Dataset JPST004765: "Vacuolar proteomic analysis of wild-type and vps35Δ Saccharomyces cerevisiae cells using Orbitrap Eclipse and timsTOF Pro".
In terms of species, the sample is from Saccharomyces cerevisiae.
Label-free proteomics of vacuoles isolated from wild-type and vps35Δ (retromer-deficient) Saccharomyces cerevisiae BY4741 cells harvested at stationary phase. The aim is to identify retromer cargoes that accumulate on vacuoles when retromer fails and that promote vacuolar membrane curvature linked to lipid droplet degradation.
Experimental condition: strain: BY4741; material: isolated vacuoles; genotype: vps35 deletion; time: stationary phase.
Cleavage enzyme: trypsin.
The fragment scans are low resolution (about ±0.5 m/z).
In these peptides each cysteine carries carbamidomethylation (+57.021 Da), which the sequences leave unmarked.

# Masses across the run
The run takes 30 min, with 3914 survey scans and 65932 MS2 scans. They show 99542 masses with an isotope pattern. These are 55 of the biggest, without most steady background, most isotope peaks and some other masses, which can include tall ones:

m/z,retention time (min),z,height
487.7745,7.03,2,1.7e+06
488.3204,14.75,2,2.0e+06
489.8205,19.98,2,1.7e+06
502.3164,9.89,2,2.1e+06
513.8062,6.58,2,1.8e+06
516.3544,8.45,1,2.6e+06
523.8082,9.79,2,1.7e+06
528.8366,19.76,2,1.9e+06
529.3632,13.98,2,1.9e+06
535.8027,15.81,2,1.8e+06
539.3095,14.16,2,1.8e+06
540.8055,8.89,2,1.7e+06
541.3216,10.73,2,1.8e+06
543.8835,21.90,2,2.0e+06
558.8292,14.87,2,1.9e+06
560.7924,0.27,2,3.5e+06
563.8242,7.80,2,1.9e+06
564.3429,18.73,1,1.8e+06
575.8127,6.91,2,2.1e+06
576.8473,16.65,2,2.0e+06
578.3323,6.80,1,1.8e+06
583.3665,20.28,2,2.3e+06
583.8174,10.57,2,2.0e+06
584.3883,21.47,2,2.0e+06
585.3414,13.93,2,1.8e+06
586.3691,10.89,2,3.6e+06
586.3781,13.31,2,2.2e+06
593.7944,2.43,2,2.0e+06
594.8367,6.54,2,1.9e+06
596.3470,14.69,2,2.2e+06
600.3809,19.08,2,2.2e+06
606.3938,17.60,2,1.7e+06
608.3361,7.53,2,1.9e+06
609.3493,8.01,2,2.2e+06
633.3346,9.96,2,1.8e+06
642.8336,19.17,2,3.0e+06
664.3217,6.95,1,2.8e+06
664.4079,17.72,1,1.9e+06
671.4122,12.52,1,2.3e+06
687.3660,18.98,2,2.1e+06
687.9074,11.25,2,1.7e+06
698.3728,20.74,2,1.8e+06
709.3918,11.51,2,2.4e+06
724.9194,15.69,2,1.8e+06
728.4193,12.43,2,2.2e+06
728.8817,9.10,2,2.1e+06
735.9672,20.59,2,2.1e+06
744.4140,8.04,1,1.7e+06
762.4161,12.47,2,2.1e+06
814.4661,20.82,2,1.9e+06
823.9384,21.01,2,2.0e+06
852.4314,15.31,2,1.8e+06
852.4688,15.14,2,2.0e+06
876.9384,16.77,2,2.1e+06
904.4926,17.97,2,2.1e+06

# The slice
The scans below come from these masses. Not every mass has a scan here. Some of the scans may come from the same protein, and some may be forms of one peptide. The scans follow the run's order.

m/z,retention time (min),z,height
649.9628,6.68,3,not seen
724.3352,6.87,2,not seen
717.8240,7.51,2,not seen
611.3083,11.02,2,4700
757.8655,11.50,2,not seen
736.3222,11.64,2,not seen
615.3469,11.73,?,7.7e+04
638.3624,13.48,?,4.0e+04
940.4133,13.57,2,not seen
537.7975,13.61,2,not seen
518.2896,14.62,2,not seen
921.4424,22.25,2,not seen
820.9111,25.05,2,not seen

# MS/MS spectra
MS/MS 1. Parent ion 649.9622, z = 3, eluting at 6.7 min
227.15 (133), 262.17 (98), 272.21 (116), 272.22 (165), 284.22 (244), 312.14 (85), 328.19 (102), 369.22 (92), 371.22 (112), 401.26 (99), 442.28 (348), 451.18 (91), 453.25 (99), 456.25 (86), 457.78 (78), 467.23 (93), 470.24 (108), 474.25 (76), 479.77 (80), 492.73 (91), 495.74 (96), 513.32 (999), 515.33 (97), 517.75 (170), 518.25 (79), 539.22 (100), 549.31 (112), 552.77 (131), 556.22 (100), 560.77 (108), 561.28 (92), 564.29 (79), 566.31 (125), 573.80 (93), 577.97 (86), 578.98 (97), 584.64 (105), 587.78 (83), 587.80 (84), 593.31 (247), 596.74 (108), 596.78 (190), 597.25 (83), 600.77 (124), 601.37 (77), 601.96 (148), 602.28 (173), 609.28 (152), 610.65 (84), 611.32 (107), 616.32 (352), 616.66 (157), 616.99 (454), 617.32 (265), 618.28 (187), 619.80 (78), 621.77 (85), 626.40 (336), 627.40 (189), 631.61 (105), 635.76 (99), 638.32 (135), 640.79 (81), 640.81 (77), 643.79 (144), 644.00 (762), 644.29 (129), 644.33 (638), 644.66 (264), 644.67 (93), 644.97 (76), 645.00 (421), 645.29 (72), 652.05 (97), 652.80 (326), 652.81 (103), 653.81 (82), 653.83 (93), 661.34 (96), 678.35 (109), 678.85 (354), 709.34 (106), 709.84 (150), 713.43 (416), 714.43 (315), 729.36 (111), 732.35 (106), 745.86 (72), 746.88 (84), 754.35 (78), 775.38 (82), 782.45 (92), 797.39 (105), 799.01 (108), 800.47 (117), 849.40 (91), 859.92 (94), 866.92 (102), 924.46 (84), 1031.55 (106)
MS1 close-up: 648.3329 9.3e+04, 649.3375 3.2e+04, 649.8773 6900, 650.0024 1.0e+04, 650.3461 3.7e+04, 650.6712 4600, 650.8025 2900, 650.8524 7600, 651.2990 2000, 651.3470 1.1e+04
Peak assignments:
m/z 284.22: y(2) +HK
m/z 371.22: y(3) +S
m/z 442.28: y(4) +A
m/z 513.32: y(5) +A
m/z 626.40: y(6) +L
m/z 713.43: y(7) +S
m/z 800.47: y(8) +S
m/z 457.78: y(9)²⁺ +N
m/z 515.33: y(10)²⁺ +D
m/z 678.35: y(13)²⁺ +PND
m/z 746.88: y(14)²⁺ +H
m/z 616.32: y(17)³⁺ +PEQ
m/z 328.19: b(3) +TPE
m/z 456.25: b(4) +Q
m/z 593.31: b(5) +H
m/z 517.75: b(9)²⁺
m/z 601.37: b(17)³⁺
m/z 782.45: y(8)-H2O
m/z 652.80: b(12)-H2O²⁺
m/z 644.00: parent-H2O³⁺
Matches:
- TPEQHPNDDNSSLAASHK | firm
From: Casein kinase I homolog 1 (YCK1, P23291)

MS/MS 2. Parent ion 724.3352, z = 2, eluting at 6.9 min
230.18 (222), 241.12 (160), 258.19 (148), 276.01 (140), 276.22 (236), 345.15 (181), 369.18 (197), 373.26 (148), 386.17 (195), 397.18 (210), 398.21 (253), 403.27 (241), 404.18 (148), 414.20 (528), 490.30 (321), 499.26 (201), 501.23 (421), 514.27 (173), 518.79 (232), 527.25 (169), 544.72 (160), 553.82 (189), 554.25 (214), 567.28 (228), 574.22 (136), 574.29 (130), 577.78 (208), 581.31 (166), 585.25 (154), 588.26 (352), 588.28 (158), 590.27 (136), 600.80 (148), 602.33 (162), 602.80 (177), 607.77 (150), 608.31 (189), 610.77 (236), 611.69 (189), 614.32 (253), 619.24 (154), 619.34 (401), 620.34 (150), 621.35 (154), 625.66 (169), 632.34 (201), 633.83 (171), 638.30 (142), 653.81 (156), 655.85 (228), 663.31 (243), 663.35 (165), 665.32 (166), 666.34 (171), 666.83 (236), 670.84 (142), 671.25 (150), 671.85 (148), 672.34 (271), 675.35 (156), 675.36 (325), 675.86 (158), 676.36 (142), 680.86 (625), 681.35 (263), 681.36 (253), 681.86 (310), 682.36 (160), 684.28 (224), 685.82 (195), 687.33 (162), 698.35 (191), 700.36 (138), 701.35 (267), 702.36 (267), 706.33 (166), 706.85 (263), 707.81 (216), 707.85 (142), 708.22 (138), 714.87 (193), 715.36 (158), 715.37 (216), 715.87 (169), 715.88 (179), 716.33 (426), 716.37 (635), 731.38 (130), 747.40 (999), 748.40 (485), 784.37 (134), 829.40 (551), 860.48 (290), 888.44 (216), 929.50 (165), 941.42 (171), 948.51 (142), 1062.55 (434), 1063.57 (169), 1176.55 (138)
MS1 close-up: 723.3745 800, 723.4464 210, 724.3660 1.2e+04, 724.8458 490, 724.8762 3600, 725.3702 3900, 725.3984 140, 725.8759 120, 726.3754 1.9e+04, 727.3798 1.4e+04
Peak assignments:
m/z 403.27: y(3) +QQK
m/z 490.30: y(4) +S
m/z 619.34: y(5) +E
m/z 747.40: y(6) +Q
m/z 860.48: y(7) +L
m/z 1062.55: y(9) +DS
m/z 1176.55: y(10) +N
m/z 632.34: y(11)²⁺ +S
m/z 680.86: y(12)²⁺ +P
m/z 386.17: b(4)
m/z 501.23: b(5) +D
m/z 588.26: b(6) +S
m/z 701.35: b(7) +L
m/z 829.40: b(8) +Q
m/z 258.19: y(2)-NH3
m/z 602.33: y(5)-NH3
m/z 929.50: y(8)-H2O
m/z 369.18: b(4)-NH3
m/z 684.28: b(7)-NH3
m/z 941.42: b(9)-NH3
m/z 715.37: parent-H2O²⁺
m/z 620.34: y(5) 13C
m/z 748.40: y(6) 13C
m/z 1063.57: y(9) 13C
Matches:
- SPSNDSLQESQQK | firm
From: HMG2-induced ER-remodeling protein 1 (HER1, Q12276)

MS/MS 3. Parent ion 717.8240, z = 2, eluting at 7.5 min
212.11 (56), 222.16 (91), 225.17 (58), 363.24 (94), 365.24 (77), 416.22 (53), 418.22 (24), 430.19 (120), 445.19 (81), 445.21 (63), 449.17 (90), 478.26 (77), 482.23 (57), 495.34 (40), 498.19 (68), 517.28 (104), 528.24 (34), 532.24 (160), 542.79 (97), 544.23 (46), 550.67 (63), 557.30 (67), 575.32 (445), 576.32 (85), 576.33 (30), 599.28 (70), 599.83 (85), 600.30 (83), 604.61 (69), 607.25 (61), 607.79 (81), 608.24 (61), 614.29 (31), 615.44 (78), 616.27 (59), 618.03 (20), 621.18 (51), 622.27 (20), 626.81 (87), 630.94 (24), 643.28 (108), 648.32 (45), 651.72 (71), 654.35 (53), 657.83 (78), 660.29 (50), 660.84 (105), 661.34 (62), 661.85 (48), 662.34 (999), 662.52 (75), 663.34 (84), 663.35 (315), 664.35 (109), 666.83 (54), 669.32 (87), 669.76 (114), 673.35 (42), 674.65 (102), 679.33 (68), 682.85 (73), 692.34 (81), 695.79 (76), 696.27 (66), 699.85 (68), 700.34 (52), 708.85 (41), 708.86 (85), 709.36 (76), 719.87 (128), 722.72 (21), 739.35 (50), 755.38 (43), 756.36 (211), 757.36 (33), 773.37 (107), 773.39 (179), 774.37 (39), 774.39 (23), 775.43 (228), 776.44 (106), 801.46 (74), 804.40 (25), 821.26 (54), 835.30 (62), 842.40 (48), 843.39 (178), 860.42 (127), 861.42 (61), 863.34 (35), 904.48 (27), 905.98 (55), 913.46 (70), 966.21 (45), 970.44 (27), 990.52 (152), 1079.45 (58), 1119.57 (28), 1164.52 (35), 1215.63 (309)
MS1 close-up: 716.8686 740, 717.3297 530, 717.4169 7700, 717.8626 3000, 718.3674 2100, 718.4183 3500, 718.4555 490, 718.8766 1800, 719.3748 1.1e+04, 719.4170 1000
Peak assignments:
m/z 363.24: y(3) +STR
m/z 478.26: y(4) +D
m/z 575.32: y(5) +P
m/z 662.34: y(6) +S
m/z 775.43: y(7) +I
m/z 990.52: y(9) +SQ
m/z 1119.57: y(10) +E
m/z 660.84: y(12)²⁺ +SN
m/z 445.19: b(4)
m/z 532.24: b(5) +S
m/z 660.29: b(6) +Q
m/z 773.39: b(7) +I
m/z 860.42: b(8) +S
m/z 557.30: y(5)-H2O
m/z 1215.63: y(11)-H2O
m/z 643.28: b(6)-NH3
m/z 755.38: b(7)-H2O
m/z 756.36: b(7)-NH3
m/z 842.40: b(8)-H2O
m/z 843.39: b(8)-NH3
m/z 708.86: parent-H2O²⁺
m/z 576.32: y(5) 13C
m/z 774.37: b(7) 13C
m/z 776.44: y(7) 13C
m/z 861.42: b(8) 13C
Matches:
- NSNESQISPDSTR | firm
From: Uncharacterized membrane protein YGL140C (YGL140C, P53120)

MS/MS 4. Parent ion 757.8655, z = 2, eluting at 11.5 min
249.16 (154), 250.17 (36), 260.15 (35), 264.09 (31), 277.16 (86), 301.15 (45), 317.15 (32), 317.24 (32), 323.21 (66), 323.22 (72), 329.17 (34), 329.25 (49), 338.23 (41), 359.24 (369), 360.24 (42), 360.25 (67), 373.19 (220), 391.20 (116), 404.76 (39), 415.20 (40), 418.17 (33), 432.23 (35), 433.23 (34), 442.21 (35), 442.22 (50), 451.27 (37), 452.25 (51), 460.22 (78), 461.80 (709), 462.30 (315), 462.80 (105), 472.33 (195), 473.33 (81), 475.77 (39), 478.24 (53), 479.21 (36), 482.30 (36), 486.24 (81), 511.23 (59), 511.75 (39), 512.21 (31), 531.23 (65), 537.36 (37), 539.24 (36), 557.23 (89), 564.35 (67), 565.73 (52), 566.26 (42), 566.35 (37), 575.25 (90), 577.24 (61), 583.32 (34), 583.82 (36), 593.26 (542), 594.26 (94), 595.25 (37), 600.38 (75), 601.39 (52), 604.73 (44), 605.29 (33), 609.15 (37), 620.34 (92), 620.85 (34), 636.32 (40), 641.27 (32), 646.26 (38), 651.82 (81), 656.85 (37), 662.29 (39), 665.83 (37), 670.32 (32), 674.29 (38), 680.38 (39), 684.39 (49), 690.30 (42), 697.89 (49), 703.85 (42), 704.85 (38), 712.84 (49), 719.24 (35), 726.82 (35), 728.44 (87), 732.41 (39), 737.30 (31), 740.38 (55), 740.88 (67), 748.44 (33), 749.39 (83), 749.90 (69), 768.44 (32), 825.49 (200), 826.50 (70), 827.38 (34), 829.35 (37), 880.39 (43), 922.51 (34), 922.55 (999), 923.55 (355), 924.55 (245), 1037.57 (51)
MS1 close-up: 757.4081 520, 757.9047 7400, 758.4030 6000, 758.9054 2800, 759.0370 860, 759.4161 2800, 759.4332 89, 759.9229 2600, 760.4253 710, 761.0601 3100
Peak assignments:
m/z 359.24: y(3) +PSR
m/z 472.33: y(4) +L
m/z 600.38: y(5) +Q
m/z 728.44: y(6) +Q
m/z 825.49: y(7) +P
m/z 922.55: y(8) +P
m/z 461.80: y(8)²⁺
m/z 1037.57: y(9) +D
m/z 277.16: b(2) +EF
m/z 391.20: b(3) +N
m/z 478.24: b(4) +S
m/z 593.26: b(5) +D
m/z 690.30: b(6) +P
m/z 583.32: y(5)-NH3
m/z 373.19: b(3)-H2O
m/z 460.22: b(4)-H2O
m/z 575.25: b(5)-H2O
m/z 249.16: a(2)
m/z 360.24: y(3) 13C
m/z 473.33: y(4) 13C
m/z 594.26: b(5) 13C
m/z 826.50: y(7) 13C
m/z 923.55: y(8) 13C
Matches:
- EFNSDPPQQLPSR | firm
From: HMG2-induced ER-remodeling protein 1 (HER1, Q12276)

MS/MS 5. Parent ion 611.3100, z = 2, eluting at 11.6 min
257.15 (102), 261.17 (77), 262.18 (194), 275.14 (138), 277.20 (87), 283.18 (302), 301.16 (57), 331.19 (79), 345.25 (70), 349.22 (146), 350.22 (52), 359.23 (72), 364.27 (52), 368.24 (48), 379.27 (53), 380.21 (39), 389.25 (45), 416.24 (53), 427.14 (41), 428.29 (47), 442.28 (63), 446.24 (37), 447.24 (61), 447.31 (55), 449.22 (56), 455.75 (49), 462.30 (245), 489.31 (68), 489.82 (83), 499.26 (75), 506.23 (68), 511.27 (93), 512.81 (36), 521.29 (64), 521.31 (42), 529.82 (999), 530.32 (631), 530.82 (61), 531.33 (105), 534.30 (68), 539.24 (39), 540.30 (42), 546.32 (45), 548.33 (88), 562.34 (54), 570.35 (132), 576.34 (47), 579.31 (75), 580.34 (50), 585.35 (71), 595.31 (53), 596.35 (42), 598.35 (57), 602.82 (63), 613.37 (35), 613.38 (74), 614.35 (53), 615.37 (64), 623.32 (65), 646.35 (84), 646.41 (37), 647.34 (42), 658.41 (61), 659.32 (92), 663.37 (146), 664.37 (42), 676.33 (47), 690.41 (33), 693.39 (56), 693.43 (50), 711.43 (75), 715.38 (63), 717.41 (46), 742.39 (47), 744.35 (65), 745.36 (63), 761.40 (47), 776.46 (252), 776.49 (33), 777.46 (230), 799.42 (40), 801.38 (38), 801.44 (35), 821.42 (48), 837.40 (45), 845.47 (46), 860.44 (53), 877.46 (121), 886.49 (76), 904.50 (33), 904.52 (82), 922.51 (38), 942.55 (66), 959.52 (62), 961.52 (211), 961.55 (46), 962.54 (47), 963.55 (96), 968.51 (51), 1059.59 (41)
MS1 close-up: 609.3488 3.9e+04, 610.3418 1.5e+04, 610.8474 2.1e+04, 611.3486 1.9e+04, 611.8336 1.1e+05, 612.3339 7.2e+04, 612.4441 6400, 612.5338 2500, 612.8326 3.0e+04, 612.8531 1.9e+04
Peak assignments:
m/z 262.18: y(2) +DK
m/z 349.22: y(3) +S
m/z 462.30: y(4) +L
m/z 576.34: y(5) +N
m/z 663.37: y(6) +S
m/z 776.46: y(7) +I
m/z 904.52: y(8) +Q
m/z 961.52: y(9) +G
m/z 529.82: y(10)²⁺ +P
m/z 261.17: b(2) +YP
m/z 446.24: b(4) +GQ
m/z 646.35: b(6) +IS
m/z 331.19: y(3)-H2O
m/z 886.49: y(8)-H2O
m/z 428.29: b(4)-H2O
m/z 742.39: b(7)-H2O
m/z 942.55: b(9)-H2O
m/z 664.37: y(6) 13C
Matches:
- YPGQISNLSDK | firm
From: Uncharacterized membrane protein YGL140C (YGL140C, P53120)

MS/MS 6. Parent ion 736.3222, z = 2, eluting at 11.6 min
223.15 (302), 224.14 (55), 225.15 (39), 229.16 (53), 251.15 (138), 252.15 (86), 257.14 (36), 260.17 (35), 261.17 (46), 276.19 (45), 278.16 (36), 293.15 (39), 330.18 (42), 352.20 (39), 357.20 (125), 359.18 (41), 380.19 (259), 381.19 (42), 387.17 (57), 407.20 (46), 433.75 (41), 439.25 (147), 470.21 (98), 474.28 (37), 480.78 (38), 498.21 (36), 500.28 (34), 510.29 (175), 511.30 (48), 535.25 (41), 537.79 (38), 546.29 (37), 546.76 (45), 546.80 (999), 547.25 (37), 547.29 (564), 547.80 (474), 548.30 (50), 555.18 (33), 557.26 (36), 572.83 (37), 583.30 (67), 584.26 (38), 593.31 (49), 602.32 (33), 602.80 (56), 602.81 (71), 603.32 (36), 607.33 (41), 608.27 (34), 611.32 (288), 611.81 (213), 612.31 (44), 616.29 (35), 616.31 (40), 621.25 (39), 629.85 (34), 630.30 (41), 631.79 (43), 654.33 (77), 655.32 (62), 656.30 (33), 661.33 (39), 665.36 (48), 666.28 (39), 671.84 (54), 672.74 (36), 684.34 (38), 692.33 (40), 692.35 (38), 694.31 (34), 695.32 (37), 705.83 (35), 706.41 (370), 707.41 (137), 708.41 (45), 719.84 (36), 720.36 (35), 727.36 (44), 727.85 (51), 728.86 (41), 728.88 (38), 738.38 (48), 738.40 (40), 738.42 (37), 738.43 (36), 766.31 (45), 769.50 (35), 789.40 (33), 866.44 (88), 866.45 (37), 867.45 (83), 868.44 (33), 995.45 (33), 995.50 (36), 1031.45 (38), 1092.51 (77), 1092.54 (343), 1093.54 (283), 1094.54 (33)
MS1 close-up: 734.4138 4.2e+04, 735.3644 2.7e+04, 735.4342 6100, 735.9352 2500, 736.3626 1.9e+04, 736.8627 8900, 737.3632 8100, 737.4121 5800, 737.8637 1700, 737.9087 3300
Peak assignments:
m/z 276.19: y(2) +EK
m/z 439.25: y(3) +Y
m/z 510.29: y(4) +A
m/z 706.41: y(6) +PV
m/z 866.44: y(7) +C
m/z 995.50: y(8) +E
m/z 1092.54: y(9) +P
m/z 546.80: y(9)²⁺
m/z 611.32: y(10)²⁺ +E
m/z 251.15: b(2) +SY
m/z 380.19: b(3) +E
m/z 766.31: b(6) +PEC
m/z 223.15: a(2)
m/z 352.20: a(3)
m/z 381.19: b(3) 13C
m/z 511.30: y(4) 13C
m/z 707.41: y(6) 13C
m/z 1093.54: y(9) 13C
Matches:
- SYEPECPVAYEK | firm
From: Uncharacterized membrane protein YGL140C (YGL140C, P53120)

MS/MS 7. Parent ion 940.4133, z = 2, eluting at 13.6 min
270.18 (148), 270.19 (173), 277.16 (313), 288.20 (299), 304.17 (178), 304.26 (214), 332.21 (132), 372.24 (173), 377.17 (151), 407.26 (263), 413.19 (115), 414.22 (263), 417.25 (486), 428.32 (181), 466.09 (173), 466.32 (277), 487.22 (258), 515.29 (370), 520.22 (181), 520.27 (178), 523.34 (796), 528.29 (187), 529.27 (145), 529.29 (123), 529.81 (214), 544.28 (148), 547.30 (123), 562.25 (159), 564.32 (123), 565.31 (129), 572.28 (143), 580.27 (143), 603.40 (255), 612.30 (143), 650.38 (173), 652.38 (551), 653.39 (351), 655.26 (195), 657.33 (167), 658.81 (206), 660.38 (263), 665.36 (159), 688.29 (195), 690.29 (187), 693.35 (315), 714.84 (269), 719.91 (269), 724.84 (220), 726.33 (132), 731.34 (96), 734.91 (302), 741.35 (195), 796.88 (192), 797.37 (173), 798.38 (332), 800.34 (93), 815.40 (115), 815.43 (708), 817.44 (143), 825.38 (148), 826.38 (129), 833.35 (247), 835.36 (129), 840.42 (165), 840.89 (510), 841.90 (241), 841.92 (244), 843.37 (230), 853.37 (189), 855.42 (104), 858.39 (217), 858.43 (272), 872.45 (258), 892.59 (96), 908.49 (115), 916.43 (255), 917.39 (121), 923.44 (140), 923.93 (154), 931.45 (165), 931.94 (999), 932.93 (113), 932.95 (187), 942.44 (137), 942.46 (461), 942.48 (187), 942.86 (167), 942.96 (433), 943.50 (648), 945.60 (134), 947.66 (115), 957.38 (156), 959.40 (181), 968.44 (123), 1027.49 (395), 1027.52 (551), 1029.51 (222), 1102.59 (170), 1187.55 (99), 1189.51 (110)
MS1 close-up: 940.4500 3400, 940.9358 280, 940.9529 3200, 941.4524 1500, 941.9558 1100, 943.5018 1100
Peak assignments:
m/z 466.32: y(3) +YRK
m/z 523.34: y(4) +G
m/z 652.38: y(5) +E
m/z 815.43: y(6) +Y
m/z 1027.52: y(8) +PD
m/z 1187.55: y(9) +C
m/z 796.88: y(12)²⁺ +FEE
m/z 840.42: y(13)²⁺ +S
m/z 288.20: b(3) +SLS
m/z 564.32: b(5) +FE
m/z 693.35: b(6) +E
m/z 853.37: b(7) +C
m/z 798.38: y(6)-NH3
m/z 270.19: b(3)-H2O
m/z 417.25: b(4)-H2O
m/z 835.36: b(7)-H2O
m/z 407.26: a(4)
m/z 665.36: a(6)
m/z 931.45: parent-H2O²⁺
Matches:
- SLSFEECPDYEGYRK | firm
From: Casein kinase I homolog 1 (YCK1, P23291)

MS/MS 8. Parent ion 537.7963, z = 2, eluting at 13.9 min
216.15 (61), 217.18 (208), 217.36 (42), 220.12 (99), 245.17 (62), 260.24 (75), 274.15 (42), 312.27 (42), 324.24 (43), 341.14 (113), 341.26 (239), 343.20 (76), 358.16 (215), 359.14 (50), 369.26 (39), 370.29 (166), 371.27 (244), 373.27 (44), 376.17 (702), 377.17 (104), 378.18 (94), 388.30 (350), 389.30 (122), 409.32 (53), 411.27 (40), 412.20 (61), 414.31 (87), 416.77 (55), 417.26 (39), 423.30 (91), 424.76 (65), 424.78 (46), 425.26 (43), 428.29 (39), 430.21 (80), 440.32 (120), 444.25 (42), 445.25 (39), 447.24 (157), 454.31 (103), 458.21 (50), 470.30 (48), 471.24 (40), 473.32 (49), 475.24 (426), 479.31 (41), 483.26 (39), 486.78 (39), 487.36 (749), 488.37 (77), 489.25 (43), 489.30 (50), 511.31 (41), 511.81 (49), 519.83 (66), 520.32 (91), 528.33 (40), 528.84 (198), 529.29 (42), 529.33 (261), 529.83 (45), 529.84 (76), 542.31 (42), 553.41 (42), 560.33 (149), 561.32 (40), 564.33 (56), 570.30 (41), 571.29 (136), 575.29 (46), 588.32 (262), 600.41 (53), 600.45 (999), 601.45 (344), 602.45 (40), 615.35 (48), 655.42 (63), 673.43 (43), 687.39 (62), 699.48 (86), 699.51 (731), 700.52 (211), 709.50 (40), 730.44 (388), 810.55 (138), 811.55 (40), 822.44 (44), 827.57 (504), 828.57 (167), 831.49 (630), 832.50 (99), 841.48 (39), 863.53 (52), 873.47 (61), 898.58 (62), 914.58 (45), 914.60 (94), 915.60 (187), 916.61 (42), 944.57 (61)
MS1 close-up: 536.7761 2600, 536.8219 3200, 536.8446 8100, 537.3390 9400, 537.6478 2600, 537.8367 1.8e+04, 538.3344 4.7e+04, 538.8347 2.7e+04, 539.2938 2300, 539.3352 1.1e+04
Peak assignments:
m/z 260.24: y(2) +IK
m/z 388.30: y(3) +Q
m/z 487.36: y(4) +V
m/z 600.45: y(5) +L
m/z 699.51: y(6) +V
m/z 827.57: y(7) +Q
m/z 414.31: y(7)²⁺
m/z 914.60: y(8) +S
m/z 376.17: b(3) +CSQ
m/z 475.24: b(4) +V
m/z 588.32: b(5) +L
m/z 687.39: b(6) +V
m/z 370.29: y(3)-H2O
m/z 371.27: y(3)-NH3
m/z 470.30: y(4)-NH3
m/z 810.55: y(7)-NH3
m/z 358.16: b(3)-H2O
m/z 458.21: b(4)-NH3
m/z 570.30: b(5)-H2O
m/z 571.29: b(5)-NH3
m/z 220.12: a(2)
m/z 447.24: a(4)
m/z 560.33: a(5)
m/z 528.84: parent-H2O²⁺
m/z 377.17: b(3) 13C
m/z 389.30: y(3) 13C
m/z 488.37: y(4) 13C
m/z 601.45: y(5) 13C
m/z 700.52: y(6) 13C
m/z 811.55: y(7)-NH3 13C
m/z 828.57: y(7) 13C
Matches:
- CSQVLVQIK | good
From: Adenylyl cyclase-associated protein (SRV2, P17555)

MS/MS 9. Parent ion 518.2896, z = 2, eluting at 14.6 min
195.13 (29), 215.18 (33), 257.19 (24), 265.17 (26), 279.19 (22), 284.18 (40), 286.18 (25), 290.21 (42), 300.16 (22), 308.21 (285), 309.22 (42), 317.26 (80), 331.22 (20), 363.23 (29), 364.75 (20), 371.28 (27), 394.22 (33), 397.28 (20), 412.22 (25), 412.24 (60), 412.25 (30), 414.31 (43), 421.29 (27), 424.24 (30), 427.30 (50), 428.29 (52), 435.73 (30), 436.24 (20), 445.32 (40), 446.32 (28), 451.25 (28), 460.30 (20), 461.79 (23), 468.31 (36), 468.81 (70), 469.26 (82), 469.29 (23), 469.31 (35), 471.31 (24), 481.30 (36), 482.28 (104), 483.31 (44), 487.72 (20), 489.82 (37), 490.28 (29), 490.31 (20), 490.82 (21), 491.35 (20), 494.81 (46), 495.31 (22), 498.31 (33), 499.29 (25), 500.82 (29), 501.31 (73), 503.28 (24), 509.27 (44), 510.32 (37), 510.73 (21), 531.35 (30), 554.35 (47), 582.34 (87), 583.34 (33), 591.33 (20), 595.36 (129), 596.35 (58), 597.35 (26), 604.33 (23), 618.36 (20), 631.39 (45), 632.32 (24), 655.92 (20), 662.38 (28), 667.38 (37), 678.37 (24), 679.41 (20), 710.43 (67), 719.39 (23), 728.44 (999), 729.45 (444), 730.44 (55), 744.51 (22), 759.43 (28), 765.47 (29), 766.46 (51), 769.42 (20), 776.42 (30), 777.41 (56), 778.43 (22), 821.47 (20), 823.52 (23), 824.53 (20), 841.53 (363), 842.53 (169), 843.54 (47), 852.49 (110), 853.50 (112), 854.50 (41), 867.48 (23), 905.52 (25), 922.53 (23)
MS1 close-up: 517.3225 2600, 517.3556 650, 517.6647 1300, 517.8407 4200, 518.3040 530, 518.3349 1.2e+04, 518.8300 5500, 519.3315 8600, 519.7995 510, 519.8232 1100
Peak assignments:
m/z 317.26: y(3) +GLK
m/z 631.39: y(5) +WQ
m/z 728.44: y(6) +P
m/z 841.53: y(7) +L
m/z 195.13: b(2) +GH
m/z 308.21: b(3) +L
m/z 591.33: b(5) +PW
m/z 719.39: b(6) +Q
m/z 776.42: b(7) +G
m/z 290.21: b(3)-H2O
m/z 759.43: b(7)-NH3
m/z 632.32: y(5) 13C
m/z 729.45: y(6) 13C
m/z 842.53: y(7) 13C
Matches:
- GHLPWQGLK | firm
From: Casein kinase I homolog 1 (YCK1, P23291)

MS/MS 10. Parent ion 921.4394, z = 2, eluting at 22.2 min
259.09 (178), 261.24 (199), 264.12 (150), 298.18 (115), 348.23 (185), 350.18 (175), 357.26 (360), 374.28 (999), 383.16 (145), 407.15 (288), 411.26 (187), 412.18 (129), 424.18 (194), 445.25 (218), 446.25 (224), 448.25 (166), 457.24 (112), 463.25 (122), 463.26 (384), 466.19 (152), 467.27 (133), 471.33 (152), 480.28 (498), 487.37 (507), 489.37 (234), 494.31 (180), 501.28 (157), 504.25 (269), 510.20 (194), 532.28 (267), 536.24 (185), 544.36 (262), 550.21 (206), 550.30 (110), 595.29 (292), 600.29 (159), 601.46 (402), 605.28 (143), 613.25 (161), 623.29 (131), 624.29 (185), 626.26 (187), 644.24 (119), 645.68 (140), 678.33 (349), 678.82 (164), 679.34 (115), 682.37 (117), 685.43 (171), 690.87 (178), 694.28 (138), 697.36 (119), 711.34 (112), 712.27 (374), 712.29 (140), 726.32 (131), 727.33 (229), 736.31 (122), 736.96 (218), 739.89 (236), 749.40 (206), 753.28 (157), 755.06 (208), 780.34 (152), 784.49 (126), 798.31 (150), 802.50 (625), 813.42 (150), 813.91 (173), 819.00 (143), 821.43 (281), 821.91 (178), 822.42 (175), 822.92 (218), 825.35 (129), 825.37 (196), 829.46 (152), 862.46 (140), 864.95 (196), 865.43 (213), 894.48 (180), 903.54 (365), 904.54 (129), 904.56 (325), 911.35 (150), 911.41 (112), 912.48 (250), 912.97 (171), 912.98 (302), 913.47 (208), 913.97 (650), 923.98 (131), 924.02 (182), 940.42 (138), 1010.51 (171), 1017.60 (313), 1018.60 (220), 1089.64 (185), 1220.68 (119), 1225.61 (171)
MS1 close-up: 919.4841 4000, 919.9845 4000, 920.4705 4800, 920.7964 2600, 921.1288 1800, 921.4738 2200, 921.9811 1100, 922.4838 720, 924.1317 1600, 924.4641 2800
Peak assignments:
m/z 374.28: y(3) +NLK
m/z 487.37: y(4) +L
m/z 802.50: y(7) +SDI
m/z 903.54: y(8) +T
m/z 1017.60: y(9) +N
m/z 821.43: y(14)²⁺
m/z 864.95: y(15)²⁺ +S
m/z 348.23: b(3) +LSF
m/z 463.26: b(4) +D
m/z 623.29: b(5) +C
m/z 825.37: b(7) +MA
m/z 357.26: y(3)-NH3
m/z 784.49: y(7)-H2O
m/z 445.25: b(4)-H2O
m/z 605.28: b(5)-H2O
m/z 736.31: b(6)-H2O
m/z 595.29: a(5)
m/z 726.32: a(6)
m/z 912.48: parent-H2O²⁺
m/z 904.54: y(8) 13C
m/z 1018.60: y(9) 13C
Matches:
- LSFDCMANTSDILNLK | firm
From: Peroxisomal membrane protein PEX25 (PEX25, Q02969)

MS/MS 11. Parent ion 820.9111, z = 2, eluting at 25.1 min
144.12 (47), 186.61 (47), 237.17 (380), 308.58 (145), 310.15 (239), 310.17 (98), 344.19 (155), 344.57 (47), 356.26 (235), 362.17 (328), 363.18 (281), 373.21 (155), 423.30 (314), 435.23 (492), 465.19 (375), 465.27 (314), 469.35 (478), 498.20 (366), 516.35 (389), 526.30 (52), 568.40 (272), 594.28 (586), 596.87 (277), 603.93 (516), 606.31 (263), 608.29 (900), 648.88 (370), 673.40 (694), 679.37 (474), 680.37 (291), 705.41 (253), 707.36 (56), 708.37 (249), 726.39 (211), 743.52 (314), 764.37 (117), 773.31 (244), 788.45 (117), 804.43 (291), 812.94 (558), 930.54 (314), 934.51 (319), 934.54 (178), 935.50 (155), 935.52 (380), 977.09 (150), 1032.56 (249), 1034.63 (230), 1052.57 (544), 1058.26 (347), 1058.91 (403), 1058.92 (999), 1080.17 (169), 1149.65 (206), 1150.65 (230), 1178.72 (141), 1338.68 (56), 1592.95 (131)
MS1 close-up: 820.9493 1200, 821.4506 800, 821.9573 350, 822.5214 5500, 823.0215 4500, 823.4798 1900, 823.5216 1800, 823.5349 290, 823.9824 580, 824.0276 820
Peak assignments:
m/z 310.15: y(2) +YK
m/z 423.30: y(3) +L
m/z 934.51: y(7)
m/z 608.29: b(5)
m/z 804.43: b(7) +VP
m/z 1032.56: b(9) +LD
m/z 362.17: b(3)-H2O
m/z 237.17: a(2)
m/z 465.27: a(4)
Matches:
- YTDIDVPLDWLYK | fair
From: HMG2-induced ER-remodeling protein 1 (HER1, Q12276), if the peptide is right

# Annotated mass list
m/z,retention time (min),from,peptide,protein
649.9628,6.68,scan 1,TPEQHPNDDNSSLAASHK,YCK1
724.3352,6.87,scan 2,SPSNDSLQESQQK,HER1
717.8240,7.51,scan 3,NSNESQISPDSTR,YGL140C
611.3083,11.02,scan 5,YPGQISNLSDK,YGL140C
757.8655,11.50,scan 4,EFNSDPPQQLPSR,HER1
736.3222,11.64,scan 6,SYEPECPVAYEK,YGL140C
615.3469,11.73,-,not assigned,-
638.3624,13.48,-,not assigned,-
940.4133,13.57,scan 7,SLSFEECPDYEGYRK,YCK1
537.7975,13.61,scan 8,CSQVLVQIK,SRV2
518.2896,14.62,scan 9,GHLPWQGLK,YCK1
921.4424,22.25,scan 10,LSFDCMANTSDILNLK,PEX25
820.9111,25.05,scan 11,YTDIDVPLDWLYK (uncertain),"HER1, if the peptide is right"

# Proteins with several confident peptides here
- Scans 1, 7 and 9: 3 peptides of Casein kinase I homolog 1 (YCK1, P23291). These scans cover residues 271-279, 319-333 and 512-529 of its 538 residues.
- Scans 2 and 4: 2 peptides of HMG2-induced ER-remodeling protein 1 (HER1, Q12276). These scans cover residues 315-327 and 1202-1214 of its 1246 residues. Scan 11 may belong here too.
- Scans 3, 5 and 6: 3 peptides of Uncharacterized membrane protein YGL140C (YGL140C, P53120). These scans cover residues 960-970 and 1109-1133 of its 1219 residues.